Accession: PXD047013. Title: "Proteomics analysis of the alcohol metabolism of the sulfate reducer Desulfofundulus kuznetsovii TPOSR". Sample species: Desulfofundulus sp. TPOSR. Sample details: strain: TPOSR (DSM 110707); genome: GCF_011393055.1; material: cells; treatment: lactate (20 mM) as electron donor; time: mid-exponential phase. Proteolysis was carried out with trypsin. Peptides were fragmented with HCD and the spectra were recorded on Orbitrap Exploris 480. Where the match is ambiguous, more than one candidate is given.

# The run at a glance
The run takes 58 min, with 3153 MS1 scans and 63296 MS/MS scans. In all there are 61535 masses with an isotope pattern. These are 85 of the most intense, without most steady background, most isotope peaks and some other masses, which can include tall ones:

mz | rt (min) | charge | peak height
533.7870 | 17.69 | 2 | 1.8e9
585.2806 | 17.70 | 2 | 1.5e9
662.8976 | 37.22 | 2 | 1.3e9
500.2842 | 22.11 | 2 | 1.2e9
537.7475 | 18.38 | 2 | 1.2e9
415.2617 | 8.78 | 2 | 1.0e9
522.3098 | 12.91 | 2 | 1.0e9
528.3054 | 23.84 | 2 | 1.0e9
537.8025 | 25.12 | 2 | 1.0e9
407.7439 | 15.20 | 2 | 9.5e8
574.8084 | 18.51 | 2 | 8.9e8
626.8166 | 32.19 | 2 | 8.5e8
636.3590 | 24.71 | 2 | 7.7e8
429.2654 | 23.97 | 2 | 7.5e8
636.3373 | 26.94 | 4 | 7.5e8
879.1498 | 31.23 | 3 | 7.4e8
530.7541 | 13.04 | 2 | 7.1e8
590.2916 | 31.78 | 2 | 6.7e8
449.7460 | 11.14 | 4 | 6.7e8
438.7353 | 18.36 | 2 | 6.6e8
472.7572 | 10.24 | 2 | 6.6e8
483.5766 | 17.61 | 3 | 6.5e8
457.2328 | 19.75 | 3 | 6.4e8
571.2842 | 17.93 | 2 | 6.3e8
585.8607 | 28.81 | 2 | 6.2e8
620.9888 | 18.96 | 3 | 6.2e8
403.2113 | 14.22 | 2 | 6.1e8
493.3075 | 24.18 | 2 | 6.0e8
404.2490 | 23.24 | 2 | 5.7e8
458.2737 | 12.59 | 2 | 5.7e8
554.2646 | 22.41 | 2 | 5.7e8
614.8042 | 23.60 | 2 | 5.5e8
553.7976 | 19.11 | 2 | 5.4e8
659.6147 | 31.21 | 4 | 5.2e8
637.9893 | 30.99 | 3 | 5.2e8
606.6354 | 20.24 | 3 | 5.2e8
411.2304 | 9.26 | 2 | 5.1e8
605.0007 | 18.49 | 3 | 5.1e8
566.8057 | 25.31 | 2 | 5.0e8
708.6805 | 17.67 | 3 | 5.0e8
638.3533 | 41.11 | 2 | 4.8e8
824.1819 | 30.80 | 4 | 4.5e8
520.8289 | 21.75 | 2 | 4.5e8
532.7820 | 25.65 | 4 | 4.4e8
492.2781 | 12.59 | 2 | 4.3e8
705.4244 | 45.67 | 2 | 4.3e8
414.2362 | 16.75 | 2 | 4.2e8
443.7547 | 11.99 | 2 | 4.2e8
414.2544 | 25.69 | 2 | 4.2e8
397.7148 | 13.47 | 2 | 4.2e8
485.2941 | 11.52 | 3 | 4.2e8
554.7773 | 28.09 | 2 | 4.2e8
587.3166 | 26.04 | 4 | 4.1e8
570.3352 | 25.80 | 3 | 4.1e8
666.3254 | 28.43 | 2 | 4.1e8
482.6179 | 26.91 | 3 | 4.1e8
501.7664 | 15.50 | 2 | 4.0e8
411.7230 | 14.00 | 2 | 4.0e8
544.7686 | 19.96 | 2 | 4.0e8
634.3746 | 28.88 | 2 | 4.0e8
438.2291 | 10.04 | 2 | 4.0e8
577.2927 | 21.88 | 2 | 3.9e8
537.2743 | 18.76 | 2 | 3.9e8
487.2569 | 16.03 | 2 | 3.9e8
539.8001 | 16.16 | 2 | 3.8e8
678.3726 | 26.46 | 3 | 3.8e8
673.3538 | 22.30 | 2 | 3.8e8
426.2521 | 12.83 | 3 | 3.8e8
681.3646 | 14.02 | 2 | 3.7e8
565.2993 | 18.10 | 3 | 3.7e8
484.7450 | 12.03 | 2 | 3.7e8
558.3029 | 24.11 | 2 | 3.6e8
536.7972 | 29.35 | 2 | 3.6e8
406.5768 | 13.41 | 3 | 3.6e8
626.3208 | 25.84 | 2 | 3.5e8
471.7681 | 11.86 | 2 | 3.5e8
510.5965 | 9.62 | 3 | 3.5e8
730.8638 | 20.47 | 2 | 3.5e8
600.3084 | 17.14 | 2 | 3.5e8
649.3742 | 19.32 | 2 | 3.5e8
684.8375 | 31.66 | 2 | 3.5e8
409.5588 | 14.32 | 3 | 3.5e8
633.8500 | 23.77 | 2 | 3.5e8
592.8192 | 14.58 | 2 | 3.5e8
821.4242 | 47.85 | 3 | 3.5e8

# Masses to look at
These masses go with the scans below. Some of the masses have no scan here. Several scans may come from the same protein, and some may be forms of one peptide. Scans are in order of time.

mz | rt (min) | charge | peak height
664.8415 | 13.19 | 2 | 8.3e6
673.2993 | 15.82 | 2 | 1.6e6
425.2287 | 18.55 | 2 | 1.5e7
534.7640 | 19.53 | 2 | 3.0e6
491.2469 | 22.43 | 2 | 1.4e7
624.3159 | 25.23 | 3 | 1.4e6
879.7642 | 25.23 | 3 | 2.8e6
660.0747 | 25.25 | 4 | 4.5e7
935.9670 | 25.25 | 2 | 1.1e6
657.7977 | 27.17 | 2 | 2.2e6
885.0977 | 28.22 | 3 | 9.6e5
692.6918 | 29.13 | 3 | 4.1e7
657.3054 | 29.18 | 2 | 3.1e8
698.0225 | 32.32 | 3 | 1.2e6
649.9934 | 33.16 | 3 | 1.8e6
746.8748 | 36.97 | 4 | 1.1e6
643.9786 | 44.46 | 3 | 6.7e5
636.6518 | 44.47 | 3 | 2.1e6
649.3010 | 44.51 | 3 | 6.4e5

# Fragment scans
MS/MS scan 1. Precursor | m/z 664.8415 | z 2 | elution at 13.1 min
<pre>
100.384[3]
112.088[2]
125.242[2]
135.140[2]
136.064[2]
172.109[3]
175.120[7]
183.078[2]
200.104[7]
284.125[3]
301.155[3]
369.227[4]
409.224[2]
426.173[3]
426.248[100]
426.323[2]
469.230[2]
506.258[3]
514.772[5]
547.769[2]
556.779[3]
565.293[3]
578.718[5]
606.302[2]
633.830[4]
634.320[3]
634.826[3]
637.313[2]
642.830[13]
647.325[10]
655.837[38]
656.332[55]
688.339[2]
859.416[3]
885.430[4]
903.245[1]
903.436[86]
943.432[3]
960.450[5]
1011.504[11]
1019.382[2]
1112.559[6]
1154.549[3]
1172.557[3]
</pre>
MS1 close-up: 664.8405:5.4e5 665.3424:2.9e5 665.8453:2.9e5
Best match: QATPSRFDGPPR, secure
Protein: Fructose-1,6-bisphosphate aldolase/phosphatase (fbp, A0A1M6EZI1, Desulfofundulus thermosubterraneus)
Peak labels: 175.120 y1, 369.227 y3, 426.248 y4, 688.339 y6, 514.772 y9^2+, 565.293 y10^2+, 200.104 b2, 301.155 b3, 903.436 b8, 960.450 b9, 409.224 y4-NH3, 1011.504 y9-NH3, 506.258 y9-NH3^2+, 1112.559 y10-NH3, 556.779 y10-NH3^2+, 183.078 b2-NH3, 284.125 b3-NH3, 885.430 b8-H2O, 943.432 b9-NH3, 172.109 a2, 655.837 parent-H2O^2+, 656.332 parent-NH3^2+, 112.088 imm R-NH3

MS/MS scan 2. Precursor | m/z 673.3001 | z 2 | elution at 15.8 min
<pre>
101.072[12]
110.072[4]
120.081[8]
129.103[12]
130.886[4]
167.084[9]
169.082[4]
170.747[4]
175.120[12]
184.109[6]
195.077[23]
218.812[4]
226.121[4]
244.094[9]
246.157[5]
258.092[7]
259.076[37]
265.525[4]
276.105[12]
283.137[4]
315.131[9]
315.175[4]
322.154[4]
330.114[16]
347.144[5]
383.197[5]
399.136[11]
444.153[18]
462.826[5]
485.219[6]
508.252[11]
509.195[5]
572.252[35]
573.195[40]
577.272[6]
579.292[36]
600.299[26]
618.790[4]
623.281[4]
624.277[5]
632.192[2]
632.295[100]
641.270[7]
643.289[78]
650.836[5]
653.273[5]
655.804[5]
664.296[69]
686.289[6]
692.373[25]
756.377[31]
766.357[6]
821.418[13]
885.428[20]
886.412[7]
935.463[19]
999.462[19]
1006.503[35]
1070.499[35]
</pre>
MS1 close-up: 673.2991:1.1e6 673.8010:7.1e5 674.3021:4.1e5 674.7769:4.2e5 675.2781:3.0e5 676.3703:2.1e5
Best match: QM[Oxidation]ANEIASYM[Oxidation]R, secure
Protein: Fructose-1,6-bisphosphate aldolase/phosphatase (fbp, A0A1M6EZI1, Desulfofundulus thermosubterraneus)
Peak labels: 175.120 y1, 322.154 y2, 485.219 y3, 572.252 y4, 643.289 y5, 756.377 y6, 885.428 y7, 999.462 y8, 1070.499 y9, 276.105 b2, 347.144 b3, 508.252 y4-CH4SO, 579.292 y5-CH4SO, 692.373 y6-CH4SO, 821.418 y7-CH4SO, 935.463 y8-CH4SO, 1006.503 y9-CH4SO, 258.092 b2-H2O, 259.076 b2-NH3, 330.114 b3-NH3, 444.153 b4-NH3, 573.195 b5-NH3, 686.289 b6-NH3, 101.072 a1, 664.296 parent-H2O^2+, 244.094 NE internal, 315.131 ANE internal

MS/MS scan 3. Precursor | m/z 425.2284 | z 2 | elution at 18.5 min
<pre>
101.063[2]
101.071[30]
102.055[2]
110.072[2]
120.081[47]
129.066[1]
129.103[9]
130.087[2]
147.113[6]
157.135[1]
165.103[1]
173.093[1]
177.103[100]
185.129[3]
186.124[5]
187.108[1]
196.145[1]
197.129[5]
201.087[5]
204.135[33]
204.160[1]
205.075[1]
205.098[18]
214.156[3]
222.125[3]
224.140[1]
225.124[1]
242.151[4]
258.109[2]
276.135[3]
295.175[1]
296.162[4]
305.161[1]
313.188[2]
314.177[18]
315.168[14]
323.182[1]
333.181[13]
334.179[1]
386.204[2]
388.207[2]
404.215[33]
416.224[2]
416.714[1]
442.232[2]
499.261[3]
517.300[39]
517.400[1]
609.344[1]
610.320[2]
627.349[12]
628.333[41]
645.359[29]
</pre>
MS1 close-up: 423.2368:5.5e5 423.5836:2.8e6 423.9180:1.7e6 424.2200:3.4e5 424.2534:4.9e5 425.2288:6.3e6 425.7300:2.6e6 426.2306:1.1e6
Best match: GFQLAEGK, secure
Protein: Fructose-1,6-bisphosphate aldolase/phosphatase (fbp, A0A1M6EZI1, Desulfofundulus thermosubterraneus)
Peak labels: 147.113 y1, 204.135 y2, 333.181 y3, 404.215 y4, 517.300 y5, 645.359 y6, 323.182 y6^2+, 205.098 b2, 129.103 y1-H2O, 130.087 y1-NH3, 186.124 y2-H2O, 187.108 y2-NH3, 315.168 y3-H2O, 386.204 y4-H2O, 627.349 y6-H2O, 628.333 y6-NH3, 314.177 y6-H2O^2+, 388.207 y7-NH3^2+, 177.103 a2, 305.161 a3, 416.224 parent-H2O^2+, 416.714 parent-NH3^2+, 157.135 LA-CO internal, 173.093 AE-CO internal, 185.129 LA internal, 201.087 AE internal, 214.156 QL-CO internal, 242.151 QL internal, 258.109 AEG internal, 276.135 FQ internal, 313.188 QLA internal, 442.232 QLAE internal, 101.071 imm Q, 102.055 imm E, 120.081 imm F

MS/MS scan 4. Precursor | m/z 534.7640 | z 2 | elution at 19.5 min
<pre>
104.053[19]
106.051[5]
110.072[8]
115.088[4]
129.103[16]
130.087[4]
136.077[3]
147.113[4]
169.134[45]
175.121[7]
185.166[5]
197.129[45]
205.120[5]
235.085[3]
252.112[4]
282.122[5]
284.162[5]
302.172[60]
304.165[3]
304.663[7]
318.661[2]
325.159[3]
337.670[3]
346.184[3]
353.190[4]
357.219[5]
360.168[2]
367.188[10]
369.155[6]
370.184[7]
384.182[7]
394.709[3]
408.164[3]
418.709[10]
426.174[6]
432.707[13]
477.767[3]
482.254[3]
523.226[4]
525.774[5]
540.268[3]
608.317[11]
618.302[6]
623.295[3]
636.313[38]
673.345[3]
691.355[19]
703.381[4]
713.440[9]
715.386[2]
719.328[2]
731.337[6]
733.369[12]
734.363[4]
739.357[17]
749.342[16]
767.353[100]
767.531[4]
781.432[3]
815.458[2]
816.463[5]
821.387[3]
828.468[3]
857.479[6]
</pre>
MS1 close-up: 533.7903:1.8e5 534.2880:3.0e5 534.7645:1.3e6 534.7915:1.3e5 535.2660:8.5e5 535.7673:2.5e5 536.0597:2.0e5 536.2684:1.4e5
Best match: GSHSGPLMPVS, secure
Protein: Fructose-1,6-bisphosphate aldolase/phosphatase (fbp, A0A1M6EZI1, Desulfofundulus thermosubterraneus)
Peak labels: 106.051 y1, 205.120 y2, 302.172 y3, 282.122 b3, 369.155 b4, 426.174 b5, 523.226 b6, 636.313 b7, 318.661 b7^2+, 767.353 b8, 384.182 b8^2+, 432.707 b9^2+, 284.162 y3-H2O, 408.164 b5-H2O, 618.302 b7-H2O, 749.342 b8-H2O, 608.317 a7, 739.357 a8, 169.134 PV-CO internal, 197.129 PV internal, 104.053 imm M, 110.072 imm H

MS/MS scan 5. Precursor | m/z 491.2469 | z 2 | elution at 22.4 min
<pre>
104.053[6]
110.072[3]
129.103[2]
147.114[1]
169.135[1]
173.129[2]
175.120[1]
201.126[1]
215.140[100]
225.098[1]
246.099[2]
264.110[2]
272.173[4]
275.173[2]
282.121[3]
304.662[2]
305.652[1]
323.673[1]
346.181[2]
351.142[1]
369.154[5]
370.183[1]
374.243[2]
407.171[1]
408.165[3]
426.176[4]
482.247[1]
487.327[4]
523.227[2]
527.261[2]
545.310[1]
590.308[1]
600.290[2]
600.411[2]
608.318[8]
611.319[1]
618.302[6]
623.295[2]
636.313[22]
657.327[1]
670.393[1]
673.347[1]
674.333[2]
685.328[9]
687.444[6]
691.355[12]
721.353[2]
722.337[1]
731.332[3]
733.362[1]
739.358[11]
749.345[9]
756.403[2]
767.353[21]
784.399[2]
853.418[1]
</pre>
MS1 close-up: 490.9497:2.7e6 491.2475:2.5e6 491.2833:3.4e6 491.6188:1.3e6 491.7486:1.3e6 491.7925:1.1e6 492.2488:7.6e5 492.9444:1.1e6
Relative to scan 4, this peptide measures about 87.03 Da lighter. Shared peaks include scan 4's b3, b4, b5, b6, b7 and b8. Moved by the same mass: that scan's y3 to 215.140 (y2 here).
Best match: GSHSGPLMPV, secure
Protein: Fructose-1,6-bisphosphate aldolase/phosphatase (fbp, A0A1M6EZI1, Desulfofundulus thermosubterraneus)
Peak labels: 215.140 y2, 346.181 y3, 282.121 b3, 369.154 b4, 426.176 b5, 523.227 b6, 636.313 b7, 767.353 b8, 264.110 b3-H2O, 351.142 b4-H2O, 408.165 b5-H2O, 618.302 b7-H2O, 749.345 b8-H2O, 608.318 a7, 739.358 a8, 482.247 parent-H2O^2+, 225.098 SH internal, 104.053 imm M, 110.072 imm H

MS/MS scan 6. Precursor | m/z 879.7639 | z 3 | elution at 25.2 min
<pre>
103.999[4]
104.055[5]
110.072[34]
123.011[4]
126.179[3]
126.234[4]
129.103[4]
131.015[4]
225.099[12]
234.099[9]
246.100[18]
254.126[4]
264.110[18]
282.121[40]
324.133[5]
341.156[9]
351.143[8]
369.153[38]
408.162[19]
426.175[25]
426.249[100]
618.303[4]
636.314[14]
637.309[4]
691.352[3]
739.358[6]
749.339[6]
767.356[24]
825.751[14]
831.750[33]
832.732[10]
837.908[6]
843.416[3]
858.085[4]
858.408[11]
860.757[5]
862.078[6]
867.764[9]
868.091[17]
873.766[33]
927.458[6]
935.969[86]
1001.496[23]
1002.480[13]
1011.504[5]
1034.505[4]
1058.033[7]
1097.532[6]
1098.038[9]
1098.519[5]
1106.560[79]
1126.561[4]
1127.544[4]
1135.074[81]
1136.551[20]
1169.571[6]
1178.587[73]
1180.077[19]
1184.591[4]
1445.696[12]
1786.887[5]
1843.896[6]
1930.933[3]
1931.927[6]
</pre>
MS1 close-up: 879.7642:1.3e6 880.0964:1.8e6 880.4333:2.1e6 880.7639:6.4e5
Against scan 4, the neutral mass is about 1568.76 Da heavier. The peaks in common include scan 4's b3, b4, b5, b7 and b8.
Best match: GSHSGPLMPVSMQQATPSRFDGPPR, probable
Protein: Fructose-1,6-bisphosphate aldolase/phosphatase (fbp, A0A1M6EZI1, Desulfofundulus thermosubterraneus)
Peak labels: 426.249 y4, 837.908 y15^2+, 935.969 y17^2+, 1001.496 y18^2+, 1058.033 y19^2+, 1106.560 y20^2+, 1135.074 y21^2+, 1178.587 y22^2+, 831.750 y23^3+, 860.757 y24^3+, 282.121 b3, 369.153 b4, 426.175 b5, 636.314 b7, 767.356 b8, 1011.504 y9-NH3, 927.458 y17-NH3^2+, 1098.038 y20-NH3^2+, 1126.561 y21-NH3^2+, 1169.571 y22-H2O^2+, 264.110 b3-H2O, 351.143 b4-H2O, 408.162 b5-H2O, 618.303 b7-H2O, 749.339 b8-H2O, 1931.927 b19-H2O, 254.126 a3, 341.156 a4, 739.358 a8, 873.766 parent-H2O^3+, 225.099 SH internal, 104.055 imm M, 110.072 imm H

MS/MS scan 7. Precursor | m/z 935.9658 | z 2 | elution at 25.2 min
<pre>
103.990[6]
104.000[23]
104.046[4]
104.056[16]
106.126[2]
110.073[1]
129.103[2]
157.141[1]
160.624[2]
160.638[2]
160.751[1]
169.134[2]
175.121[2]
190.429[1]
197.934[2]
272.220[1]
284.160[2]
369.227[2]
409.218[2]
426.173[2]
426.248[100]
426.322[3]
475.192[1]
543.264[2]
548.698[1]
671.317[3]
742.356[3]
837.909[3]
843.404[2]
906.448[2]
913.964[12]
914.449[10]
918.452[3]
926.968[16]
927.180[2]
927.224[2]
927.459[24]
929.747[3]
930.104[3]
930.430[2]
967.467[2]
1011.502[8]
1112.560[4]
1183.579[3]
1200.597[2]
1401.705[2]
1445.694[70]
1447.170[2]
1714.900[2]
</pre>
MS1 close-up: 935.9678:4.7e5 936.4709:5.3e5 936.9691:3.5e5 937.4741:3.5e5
Against scan 1, the neutral mass is about 542.25 Da heavier. The peaks in common include that scan's y1, y3 and y4. Moved by the same mass: that scan's b2 to 742.356 (b7 here), b3 to 843.404 (b8 here), b8 to 1445.694 (b13 here).
Best match: PVSMQQATPSRFDGPPR, secure
Protein: Fructose-1,6-bisphosphate aldolase/phosphatase (fbp, A0A1M6EZI1, Desulfofundulus thermosubterraneus)
Peak labels: 175.121 y1, 369.227 y3, 426.248 y4, 1200.597 y11, 837.909 y15^2+, 284.160 b3, 543.264 b5, 671.317 b6, 742.356 b7, 843.404 b8, 1183.579 b11, 1445.694 b13, 409.218 y4-NH3, 914.449 y8-NH3, 1011.502 y9-NH3, 1112.560 y10-NH3, 169.134 a2, 926.968 parent-H2O^2+, 927.459 parent-NH3^2+, 104.056 imm M

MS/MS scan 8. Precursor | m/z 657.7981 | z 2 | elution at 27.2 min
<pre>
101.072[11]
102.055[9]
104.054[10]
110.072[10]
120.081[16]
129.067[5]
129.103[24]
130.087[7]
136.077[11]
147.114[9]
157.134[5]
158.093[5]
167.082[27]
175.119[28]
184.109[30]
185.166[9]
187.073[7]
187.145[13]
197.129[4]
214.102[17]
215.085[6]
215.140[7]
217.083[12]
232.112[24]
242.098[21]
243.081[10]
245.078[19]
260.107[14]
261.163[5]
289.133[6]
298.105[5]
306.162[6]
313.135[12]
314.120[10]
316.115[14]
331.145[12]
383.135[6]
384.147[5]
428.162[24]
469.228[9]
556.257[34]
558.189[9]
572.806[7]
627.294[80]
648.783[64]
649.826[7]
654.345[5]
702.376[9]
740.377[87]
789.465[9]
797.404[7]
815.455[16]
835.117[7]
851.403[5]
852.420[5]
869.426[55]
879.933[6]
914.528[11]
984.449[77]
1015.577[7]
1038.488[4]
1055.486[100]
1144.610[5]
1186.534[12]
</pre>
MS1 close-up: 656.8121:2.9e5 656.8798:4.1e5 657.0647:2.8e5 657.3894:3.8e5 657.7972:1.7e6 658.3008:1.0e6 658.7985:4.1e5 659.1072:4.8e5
Best match: QMAN[Deamidated]EIASYMR, secure
Protein: Fructose-1,6-bisphosphate aldolase/phosphatase (fbp, A0A1M6EZI1, Desulfofundulus thermosubterraneus)
Peak labels: 175.119 y1, 306.162 y2, 469.228 y3, 556.257 y4, 627.294 y5, 740.377 y6, 869.426 y7, 984.449 y8, 1055.486 y9, 1186.534 y10, 260.107 b2, 331.145 b3, 158.093 y1-NH3, 289.133 y2-NH3, 242.098 b2-H2O, 243.081 b2-NH3, 313.135 b3-H2O, 314.120 b3-NH3, 428.162 b4-H2O, 558.189 b5-NH3, 101.072 a1, 232.112 a2, 187.073 AN[Deamidated] internal, 217.083 N[Deamidated]E-CO internal, 245.078 N[Deamidated]E internal, 298.105 AN[Deamidated]E-H2O internal, 316.115 AN[Deamidated]E internal, 102.055 imm E, 104.054 imm M, 136.077 imm Y

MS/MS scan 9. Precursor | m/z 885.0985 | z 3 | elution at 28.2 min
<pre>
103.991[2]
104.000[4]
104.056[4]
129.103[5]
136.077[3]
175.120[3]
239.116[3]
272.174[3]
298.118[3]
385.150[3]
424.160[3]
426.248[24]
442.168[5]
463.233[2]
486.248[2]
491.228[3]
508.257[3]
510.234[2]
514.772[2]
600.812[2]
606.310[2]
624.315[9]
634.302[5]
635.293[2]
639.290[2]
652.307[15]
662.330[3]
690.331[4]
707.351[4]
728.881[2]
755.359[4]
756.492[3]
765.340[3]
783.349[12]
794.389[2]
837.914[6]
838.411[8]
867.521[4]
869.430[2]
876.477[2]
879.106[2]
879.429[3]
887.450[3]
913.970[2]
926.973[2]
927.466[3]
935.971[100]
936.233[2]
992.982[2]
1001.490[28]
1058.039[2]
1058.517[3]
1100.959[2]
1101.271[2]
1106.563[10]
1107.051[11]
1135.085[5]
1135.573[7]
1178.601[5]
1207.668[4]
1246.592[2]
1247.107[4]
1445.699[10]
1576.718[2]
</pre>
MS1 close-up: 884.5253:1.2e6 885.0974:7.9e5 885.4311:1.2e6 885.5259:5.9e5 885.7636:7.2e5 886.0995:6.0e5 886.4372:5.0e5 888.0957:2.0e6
Against scan 6, this peptide measures about 16.00 Da heavier. Recurring here: that scan's y4, y15^2+, y17^2+, y18^2+, y19^2+, y20^2+, y21^2+ and y22^2+. Moved by the same mass: that scan's b3 to 298.118, b4 to 385.150, b5 to 442.168, b7 to 652.307, b8 to 783.349.
Best match: GSH[Oxidation]SGPLMPVSMQQATPSRFDGPPR, secure
Protein: Fructose-1,6-bisphosphate aldolase/phosphatase (fbp, A0A1M6EZI1, Desulfofundulus thermosubterraneus)
Peak labels: 175.120 y1, 272.174 y2, 426.248 y4, 514.772 y9^2+, 600.812 y11^2+, 728.881 y13^2+, 794.389 y14^2+, 837.914 y15^2+, 887.450 y16^2+, 935.971 y17^2+, 1001.490 y18^2+, 1058.039 y19^2+, 1106.563 y20^2+, 1135.085 y21^2+, 1178.601 y22^2+, 298.118 b3, 385.150 b4, 442.168 b5, 652.307 b7, 783.349 b8, 926.973 y17-H2O^2+, 927.466 y17-NH3^2+, 992.982 y18-NH3^2+, 1246.592 y23-NH3^2+, 424.160 b5-H2O, 634.302 b7-H2O, 765.340 b8-H2O, 624.315 a7, 755.359 a8, 879.106 parent-H2O^3+, 879.429 parent-NH3^3+, 104.056 imm M, 838.411 y15^2+ M+1

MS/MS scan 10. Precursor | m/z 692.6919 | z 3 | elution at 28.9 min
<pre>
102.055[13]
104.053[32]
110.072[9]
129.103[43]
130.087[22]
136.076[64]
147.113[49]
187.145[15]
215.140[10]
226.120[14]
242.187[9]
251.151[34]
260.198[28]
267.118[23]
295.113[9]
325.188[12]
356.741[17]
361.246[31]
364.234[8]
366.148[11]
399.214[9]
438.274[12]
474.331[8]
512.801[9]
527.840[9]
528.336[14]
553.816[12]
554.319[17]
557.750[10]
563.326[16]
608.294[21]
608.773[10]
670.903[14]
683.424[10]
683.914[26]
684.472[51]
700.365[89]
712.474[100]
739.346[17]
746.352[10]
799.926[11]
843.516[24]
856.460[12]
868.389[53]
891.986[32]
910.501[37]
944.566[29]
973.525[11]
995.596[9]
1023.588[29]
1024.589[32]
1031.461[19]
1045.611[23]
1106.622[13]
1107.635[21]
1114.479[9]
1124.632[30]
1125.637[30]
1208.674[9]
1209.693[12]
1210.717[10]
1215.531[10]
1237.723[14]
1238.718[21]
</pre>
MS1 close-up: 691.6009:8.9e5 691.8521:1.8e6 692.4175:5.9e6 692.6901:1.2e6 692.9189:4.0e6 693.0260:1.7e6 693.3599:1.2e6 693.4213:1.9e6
Best match: LHLDEMEYTTMPQVLKK, probable
Protein: Fructose-1,6-bisphosphate aldolase/phosphatase (fbp, A0A1M6EZI1, Desulfofundulus thermosubterraneus)
Peak labels: 147.113 y1, 712.474 y6, 356.741 y6^2+, 843.516 y7, 944.566 y8, 1045.611 y9, 1208.674 y10, 251.151 b2, 364.234 b3, 739.346 b6, 868.389 b7, 1031.461 b8, 129.103 y1-H2O, 130.087 y1-NH3, 557.750 b9-H2O^2+, 1215.531 b10-H2O, 325.188 PQV internal, 438.274 PQVL internal, 102.055 imm E, 104.053 imm M, 110.072 imm H, 136.076 imm Y
Likely also present: TIDRVDPLLTLK [z=2] - 215.140 b2, 260.198 y2, 361.246 y3, 474.331 y4, 684.472 y6, 700.365 b6, 910.501 b8, 1023.588 b9, 1124.632 b10, 1237.723 b11

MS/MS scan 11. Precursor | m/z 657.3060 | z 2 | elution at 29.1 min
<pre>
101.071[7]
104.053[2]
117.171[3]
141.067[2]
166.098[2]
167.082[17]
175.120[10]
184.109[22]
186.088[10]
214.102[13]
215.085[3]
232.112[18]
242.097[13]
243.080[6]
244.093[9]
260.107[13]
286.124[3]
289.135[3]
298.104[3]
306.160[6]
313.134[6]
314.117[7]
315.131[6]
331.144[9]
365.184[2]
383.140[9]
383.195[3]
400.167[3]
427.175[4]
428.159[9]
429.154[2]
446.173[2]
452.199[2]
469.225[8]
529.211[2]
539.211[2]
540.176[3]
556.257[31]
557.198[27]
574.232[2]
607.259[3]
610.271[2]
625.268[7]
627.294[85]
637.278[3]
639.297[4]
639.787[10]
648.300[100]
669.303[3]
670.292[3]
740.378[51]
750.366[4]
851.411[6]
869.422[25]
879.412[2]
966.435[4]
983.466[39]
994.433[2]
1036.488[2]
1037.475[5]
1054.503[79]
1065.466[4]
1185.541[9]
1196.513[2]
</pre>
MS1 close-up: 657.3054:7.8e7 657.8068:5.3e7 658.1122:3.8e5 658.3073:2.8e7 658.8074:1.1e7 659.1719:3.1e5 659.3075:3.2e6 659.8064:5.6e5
Relative to scan 8, the neutral mass is about 0.98 Da lighter. Recurring here: scan 8's b3, y1, y2, y3, y4, y5, y6 and y7. Shifted by that mass: that scan's y8 to 983.466, y9 to 1054.503, y10 to 1185.541.
Best match: QMANEIASYMR, secure
Protein: Fructose-1,6-bisphosphate aldolase/phosphatase (fbp, A0A1M6EZI1, Desulfofundulus thermosubterraneus)
Peak labels: 175.120 y1, 306.160 y2, 469.225 y3, 556.257 y4, 627.294 y5, 740.378 y6, 869.422 y7, 983.466 y8, 1054.503 y9, 1185.541 y10, 260.107 b2, 331.144 b3, 574.232 b5, 289.135 y2-NH3, 452.199 y3-NH3, 610.271 y5-NH3, 851.411 y7-H2O, 966.435 y8-NH3, 1036.488 y9-H2O, 1037.475 y9-NH3, 242.097 b2-H2O, 243.080 b2-NH3, 313.134 b3-H2O, 314.117 b3-NH3, 427.175 b4-H2O, 428.159 b4-NH3, 669.303 b6-H2O, 670.292 b6-NH3, 101.071 a1, 232.112 a2, 648.300 parent-H2O^2+, 186.088 AN internal, 244.093 NE internal, 315.131 ANE internal, 446.173 MANE internal, 104.053 imm M

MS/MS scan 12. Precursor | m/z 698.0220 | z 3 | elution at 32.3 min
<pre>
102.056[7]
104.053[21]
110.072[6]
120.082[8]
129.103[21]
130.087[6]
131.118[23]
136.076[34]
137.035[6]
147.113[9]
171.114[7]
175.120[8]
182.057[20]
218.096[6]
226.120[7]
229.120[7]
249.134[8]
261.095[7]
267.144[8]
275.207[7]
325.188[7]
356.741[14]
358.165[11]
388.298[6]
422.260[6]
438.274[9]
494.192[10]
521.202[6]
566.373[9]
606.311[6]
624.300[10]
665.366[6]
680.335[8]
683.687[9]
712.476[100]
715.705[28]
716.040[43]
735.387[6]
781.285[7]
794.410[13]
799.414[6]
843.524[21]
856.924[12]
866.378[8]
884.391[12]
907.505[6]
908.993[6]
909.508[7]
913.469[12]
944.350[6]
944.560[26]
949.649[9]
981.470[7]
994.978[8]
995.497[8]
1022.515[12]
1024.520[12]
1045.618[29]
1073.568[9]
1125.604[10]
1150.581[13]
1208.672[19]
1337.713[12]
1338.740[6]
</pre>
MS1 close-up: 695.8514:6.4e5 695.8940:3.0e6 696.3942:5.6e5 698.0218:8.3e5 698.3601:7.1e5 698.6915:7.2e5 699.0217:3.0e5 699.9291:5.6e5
Relative to scan 10, this peptide measures about 15.99 Da heavier. Shared peaks include scan 10's y1, y6, y6^2+, y7, y8, y9 and y10. Moved by the same mass: that scan's b2 to 267.144, b7 to 884.391.
Best match: LH[Oxidation]LDEMEYTTMPQVLKK, probable
Protein: Fructose-1,6-bisphosphate aldolase/phosphatase (fbp, A0A1M6EZI1, Desulfofundulus thermosubterraneus)
Peak labels: 147.113 y1, 275.207 y2, 388.298 y3, 712.476 y6, 356.741 y6^2+, 843.524 y7, 422.260 y7^2+, 944.560 y8, 1045.618 y9, 1208.672 y10, 1337.713 y11, 799.414 y13^2+, 856.924 y14^2+, 913.469 y15^2+, 267.144 b2, 624.300 b5, 884.391 b7, 129.103 y1-H2O, 130.087 y1-NH3, 981.470 y16-NH3^2+, 249.134 b2-H2O, 866.378 b7-H2O, 226.120 PQ internal, 229.120 LD internal, 325.188 PQV internal, 358.165 LDE internal, 438.274 PQVL internal, 566.373 PQVLK internal, 102.056 imm E, 104.053 imm M, 110.072 imm H, 136.076 imm Y
Likely also present: NMQDIEFTIER [z=2] - 175.120 y1, 665.366 y5, 794.410 y6, 1022.515 y8, 1150.581 y9

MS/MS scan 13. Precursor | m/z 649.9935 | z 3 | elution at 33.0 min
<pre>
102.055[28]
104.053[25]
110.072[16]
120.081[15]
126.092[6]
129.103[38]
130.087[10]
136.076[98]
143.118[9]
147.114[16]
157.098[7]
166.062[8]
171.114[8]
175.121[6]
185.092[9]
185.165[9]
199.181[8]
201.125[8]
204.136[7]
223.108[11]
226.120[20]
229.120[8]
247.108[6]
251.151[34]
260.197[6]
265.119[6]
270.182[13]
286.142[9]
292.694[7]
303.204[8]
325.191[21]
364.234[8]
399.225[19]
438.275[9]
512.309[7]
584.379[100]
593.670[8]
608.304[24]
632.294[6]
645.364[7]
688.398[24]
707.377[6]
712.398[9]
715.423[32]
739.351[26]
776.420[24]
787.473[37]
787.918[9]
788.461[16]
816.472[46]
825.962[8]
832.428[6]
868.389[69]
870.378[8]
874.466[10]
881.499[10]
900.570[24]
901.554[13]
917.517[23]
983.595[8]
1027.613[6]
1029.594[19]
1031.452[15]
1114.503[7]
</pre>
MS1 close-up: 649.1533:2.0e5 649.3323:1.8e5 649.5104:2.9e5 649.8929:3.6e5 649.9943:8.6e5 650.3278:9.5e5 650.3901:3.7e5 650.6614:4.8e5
Relative to scan 10, this peptide measures about 128.10 Da lighter. Shared peaks include scan 10's b2, b3, b6, b7, b8 and y1. Shifted by that mass, divided by the ion's charge: scan 10's y6 to 584.379 (y5 here), y6^2+ to 292.694 (y5^2+ here), y7 to 715.423 (y6 here), y8 to 816.472 (y7 here), y9 to 917.517 (y8 here).
Best match: LHLDEMEYTTMPQVLK, secure
Protein: Fructose-1,6-bisphosphate aldolase/phosphatase (fbp, A0A1M6EZI1, Desulfofundulus thermosubterraneus)
Peak labels: 147.114 y1, 260.197 y2, 584.379 y5, 292.694 y5^2+, 715.423 y6, 816.472 y7, 917.517 y8, 251.151 b2, 364.234 b3, 608.304 b5, 739.351 b6, 868.389 b7, 1031.452 b8, 129.103 y1-H2O, 130.087 y1-NH3, 1114.503 b9-H2O, 201.125 LD-CO internal, 226.120 PQ internal, 229.120 LD internal, 247.108 YT-H2O internal, 265.119 YT internal, 325.191 PQV internal, 438.275 PQVL internal, 102.055 imm E, 104.053 imm M, 110.072 imm H, 136.076 imm Y
Likely also present: LGVEIVTNAVVGK [z=2] - 171.114 b2, 204.136 y2, 270.182 b3, 303.204 y3, 399.225 b4, 512.309 b5, 688.398 y7, 787.473 y8, 1029.594 y10

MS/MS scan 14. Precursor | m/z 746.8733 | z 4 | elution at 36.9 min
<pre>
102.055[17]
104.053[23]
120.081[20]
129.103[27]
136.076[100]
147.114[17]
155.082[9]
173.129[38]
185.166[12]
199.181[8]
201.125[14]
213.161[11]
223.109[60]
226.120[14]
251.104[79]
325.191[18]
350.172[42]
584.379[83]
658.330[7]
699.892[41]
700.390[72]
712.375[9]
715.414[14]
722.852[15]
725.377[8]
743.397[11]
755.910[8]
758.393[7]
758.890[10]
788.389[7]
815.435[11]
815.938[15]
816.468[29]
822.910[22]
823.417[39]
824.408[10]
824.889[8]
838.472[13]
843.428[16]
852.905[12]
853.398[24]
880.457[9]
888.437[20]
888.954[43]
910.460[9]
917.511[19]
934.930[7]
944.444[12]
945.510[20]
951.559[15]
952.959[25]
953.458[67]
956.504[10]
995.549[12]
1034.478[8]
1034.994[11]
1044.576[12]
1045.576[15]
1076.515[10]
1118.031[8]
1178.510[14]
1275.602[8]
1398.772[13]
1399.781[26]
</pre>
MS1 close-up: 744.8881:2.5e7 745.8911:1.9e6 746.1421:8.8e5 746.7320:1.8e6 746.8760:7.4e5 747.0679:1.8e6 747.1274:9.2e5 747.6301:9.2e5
Relative to scan 13, the neutral mass is about 1036.51 Da heavier. Recurring here: that scan's y1, y5, y6, y7 and y8.
Best match: SLGPFEPHRLHLDEM[Oxidation]EYTTMPQVLK, favoured; SLGPFEPHRLH[Oxidation]LDEMEYTTMPQVLK, outside chance; SLGPFEPH[Oxidation]RLHLDEMEYTTMPQVLK, outside chance
The peaks do not settle the modification site.
Protein: Fructose-1,6-bisphosphate aldolase/phosphatase (fbp, A0A1M6EZI1, Desulfofundulus thermosubterraneus), if the peptide is right
Peak labels, assuming the first: 147.114 y1, 584.379 y5, 715.414 y6, 816.468 y7, 917.511 y8, 201.125 b2, 888.437 b15^2+, 952.959 b16^2+, 1034.478 b17^2+, 129.103 y1-H2O, 944.444 b16-NH3^2+, 1076.515 b18-NH3^2+, 173.129 a2, 325.191 PQV internal, 102.055 imm E, 104.053 imm M, 120.081 imm F, 136.076 imm Y

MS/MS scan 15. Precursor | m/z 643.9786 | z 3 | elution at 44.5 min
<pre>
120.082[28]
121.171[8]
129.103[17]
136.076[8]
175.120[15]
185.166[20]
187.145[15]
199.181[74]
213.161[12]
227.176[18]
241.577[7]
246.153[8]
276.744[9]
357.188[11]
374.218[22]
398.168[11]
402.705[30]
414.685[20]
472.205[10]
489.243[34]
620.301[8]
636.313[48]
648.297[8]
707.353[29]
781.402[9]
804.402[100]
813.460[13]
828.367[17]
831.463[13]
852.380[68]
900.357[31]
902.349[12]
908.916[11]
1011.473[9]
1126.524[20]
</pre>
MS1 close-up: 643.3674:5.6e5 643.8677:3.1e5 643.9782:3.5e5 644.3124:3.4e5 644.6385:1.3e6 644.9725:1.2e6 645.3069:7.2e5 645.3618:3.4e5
Best match: LIGPQDFFADPAFDQAR + a sodium ion in place of a proton (+21.982 Da) (site open), probable
Protein: Fructose-1,6-bisphosphate aldolase/phosphatase (fbp, A0A1M6EZI1, Desulfofundulus thermosubterraneus)
Peak labels: 175.120 y1, 374.218 y3, 489.243 y4, 636.313 y5, 707.353 y6, 804.402 y7, 402.705 y7^2+, 852.380 y15^2+, 908.916 y16^2+, 227.176 b2, 1126.524 b10, 357.188 y3-NH3, 199.181 a2, 120.082 imm F

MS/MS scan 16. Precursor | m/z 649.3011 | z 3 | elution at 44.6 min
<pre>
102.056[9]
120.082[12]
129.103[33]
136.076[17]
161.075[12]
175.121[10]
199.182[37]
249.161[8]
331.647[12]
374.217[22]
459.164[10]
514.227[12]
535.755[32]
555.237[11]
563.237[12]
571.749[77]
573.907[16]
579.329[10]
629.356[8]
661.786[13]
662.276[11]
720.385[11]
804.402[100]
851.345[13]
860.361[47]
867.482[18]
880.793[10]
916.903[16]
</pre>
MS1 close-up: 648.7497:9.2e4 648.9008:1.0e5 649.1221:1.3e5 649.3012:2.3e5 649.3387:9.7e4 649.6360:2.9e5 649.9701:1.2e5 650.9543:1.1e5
Best match: LIGPQDFFADPAFDQAR and a calcium ion in place of two protons (+37.947 Da), position not fixed by the fragments, uncertain
Protein: Fructose-1,6-bisphosphate aldolase/phosphatase (fbp, A0A1M6EZI1, Desulfofundulus thermosubterraneus), if the peptide is right
Peak labels: 175.121 y1, 374.217 y3, 804.402 y7, 860.361 y15^2+, 573.907 y15^3+, 916.903 y16^2+, 662.276 b6, 851.345 y15-H2O^2+, 199.182 a2, 120.082 imm F

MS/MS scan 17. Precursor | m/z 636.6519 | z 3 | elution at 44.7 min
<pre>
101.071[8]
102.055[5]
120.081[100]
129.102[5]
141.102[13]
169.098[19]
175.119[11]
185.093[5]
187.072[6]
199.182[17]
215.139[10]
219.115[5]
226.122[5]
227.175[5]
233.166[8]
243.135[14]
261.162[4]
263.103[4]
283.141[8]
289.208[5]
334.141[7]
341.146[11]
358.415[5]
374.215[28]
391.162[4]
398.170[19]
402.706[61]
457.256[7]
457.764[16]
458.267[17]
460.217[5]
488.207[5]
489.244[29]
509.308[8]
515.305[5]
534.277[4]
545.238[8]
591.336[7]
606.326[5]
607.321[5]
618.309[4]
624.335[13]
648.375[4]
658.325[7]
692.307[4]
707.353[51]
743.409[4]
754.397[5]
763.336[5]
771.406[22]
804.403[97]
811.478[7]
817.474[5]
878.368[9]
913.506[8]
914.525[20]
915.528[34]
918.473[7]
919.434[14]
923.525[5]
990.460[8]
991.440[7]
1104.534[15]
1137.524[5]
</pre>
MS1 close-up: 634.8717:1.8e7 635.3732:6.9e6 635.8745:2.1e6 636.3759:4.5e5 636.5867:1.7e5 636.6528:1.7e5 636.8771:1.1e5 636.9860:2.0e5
Relative to scan 15, this peptide measures about 21.98 Da lighter. Recurring here: that scan's b2, y1, y3, y4, y6, y7 and y7^2+. Moved by the same mass: scan 15's b10 to 1104.534.
Best match: LIGPQDFFADPAFDQAR, secure
Protein: Fructose-1,6-bisphosphate aldolase/phosphatase (fbp, A0A1M6EZI1, Desulfofundulus thermosubterraneus)
Peak labels: 175.119 y1, 374.215 y3, 489.244 y4, 707.353 y6, 804.403 y7, 402.706 y7^2+, 919.434 y8, 460.217 y8^2+, 990.460 y9, 1137.524 y10, 227.175 b2, 509.308 b5, 624.335 b6, 771.406 b7, 918.473 b8, 1104.534 b10, 618.309 y5-H2O, 606.326 b6-H2O, 199.182 a2, 743.409 a7, 141.102 PA-CO internal, 169.098 PA internal, 187.072 AD internal, 219.115 FA internal, 263.103 DF internal, 283.141 GPQ internal, 334.141 FAD internal, 341.146 PQD internal, 391.162 QDF internal, 398.170 GPQD internal, 101.071 imm Q, 120.081 imm F

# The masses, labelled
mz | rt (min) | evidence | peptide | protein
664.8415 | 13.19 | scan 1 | QATPSRFDGPPR | fbp
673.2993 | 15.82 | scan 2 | QM[Oxidation]ANEIASYM[Oxidation]R | fbp
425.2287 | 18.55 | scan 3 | GFQLAEGK | fbp
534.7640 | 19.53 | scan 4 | GSHSGPLMPVS | fbp
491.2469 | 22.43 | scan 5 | GSHSGPLMPV | fbp
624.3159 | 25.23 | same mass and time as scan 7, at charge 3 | PVSMQQATPSRFDGPPR | fbp
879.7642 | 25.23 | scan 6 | GSHSGPLMPVSMQQATPSRFDGPPR | fbp
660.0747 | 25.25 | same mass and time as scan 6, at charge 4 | GSHSGPLMPVSMQQATPSRFDGPPR | fbp
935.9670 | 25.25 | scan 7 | PVSMQQATPSRFDGPPR | fbp
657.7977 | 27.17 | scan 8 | QMAN[Deamidated]EIASYMR | fbp
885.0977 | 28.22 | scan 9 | GSH[Oxidation]SGPLMPVSMQQATPSRFDGPPR | fbp
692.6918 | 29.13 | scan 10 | LHLDEMEYTTMPQVLKK | fbp
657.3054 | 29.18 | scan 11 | QMANEIASYMR | fbp
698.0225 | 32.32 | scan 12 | LH[Oxidation]LDEMEYTTMPQVLKK | fbp
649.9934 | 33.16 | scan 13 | LHLDEMEYTTMPQVLK | fbp
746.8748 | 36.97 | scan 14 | SLGPFEPHRLHLDEM[Oxidation]EYTTMPQVLK (uncertain) | fbp, if the peptide is right
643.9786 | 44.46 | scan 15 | LIGPQDFFADPAFDQAR, carrying a sodium ion in place of a proton (+21.982 Da) at an undetermined site | fbp
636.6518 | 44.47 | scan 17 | LIGPQDFFADPAFDQAR | fbp
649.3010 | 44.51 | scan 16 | LIGPQDFFADPAFDQAR with a calcium ion in place of two protons (+37.947 Da) (unlocalised) (only a guess) | fbp, if the peptide is right

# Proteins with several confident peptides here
- Scans 1, 2, 3, 4, 5, 6, 7, 8, 9, 10, 11, 12, 13, 15 and 17: 10 peptides of Fructose-1,6-bisphosphate aldolase/phosphatase (fbp, A0A1M6EZI1, Desulfofundulus thermosubterraneus). These scans cover residues 265-289, 294-329 and 339-355 of its 364 residues. Scans 14 and 16 may belong here too.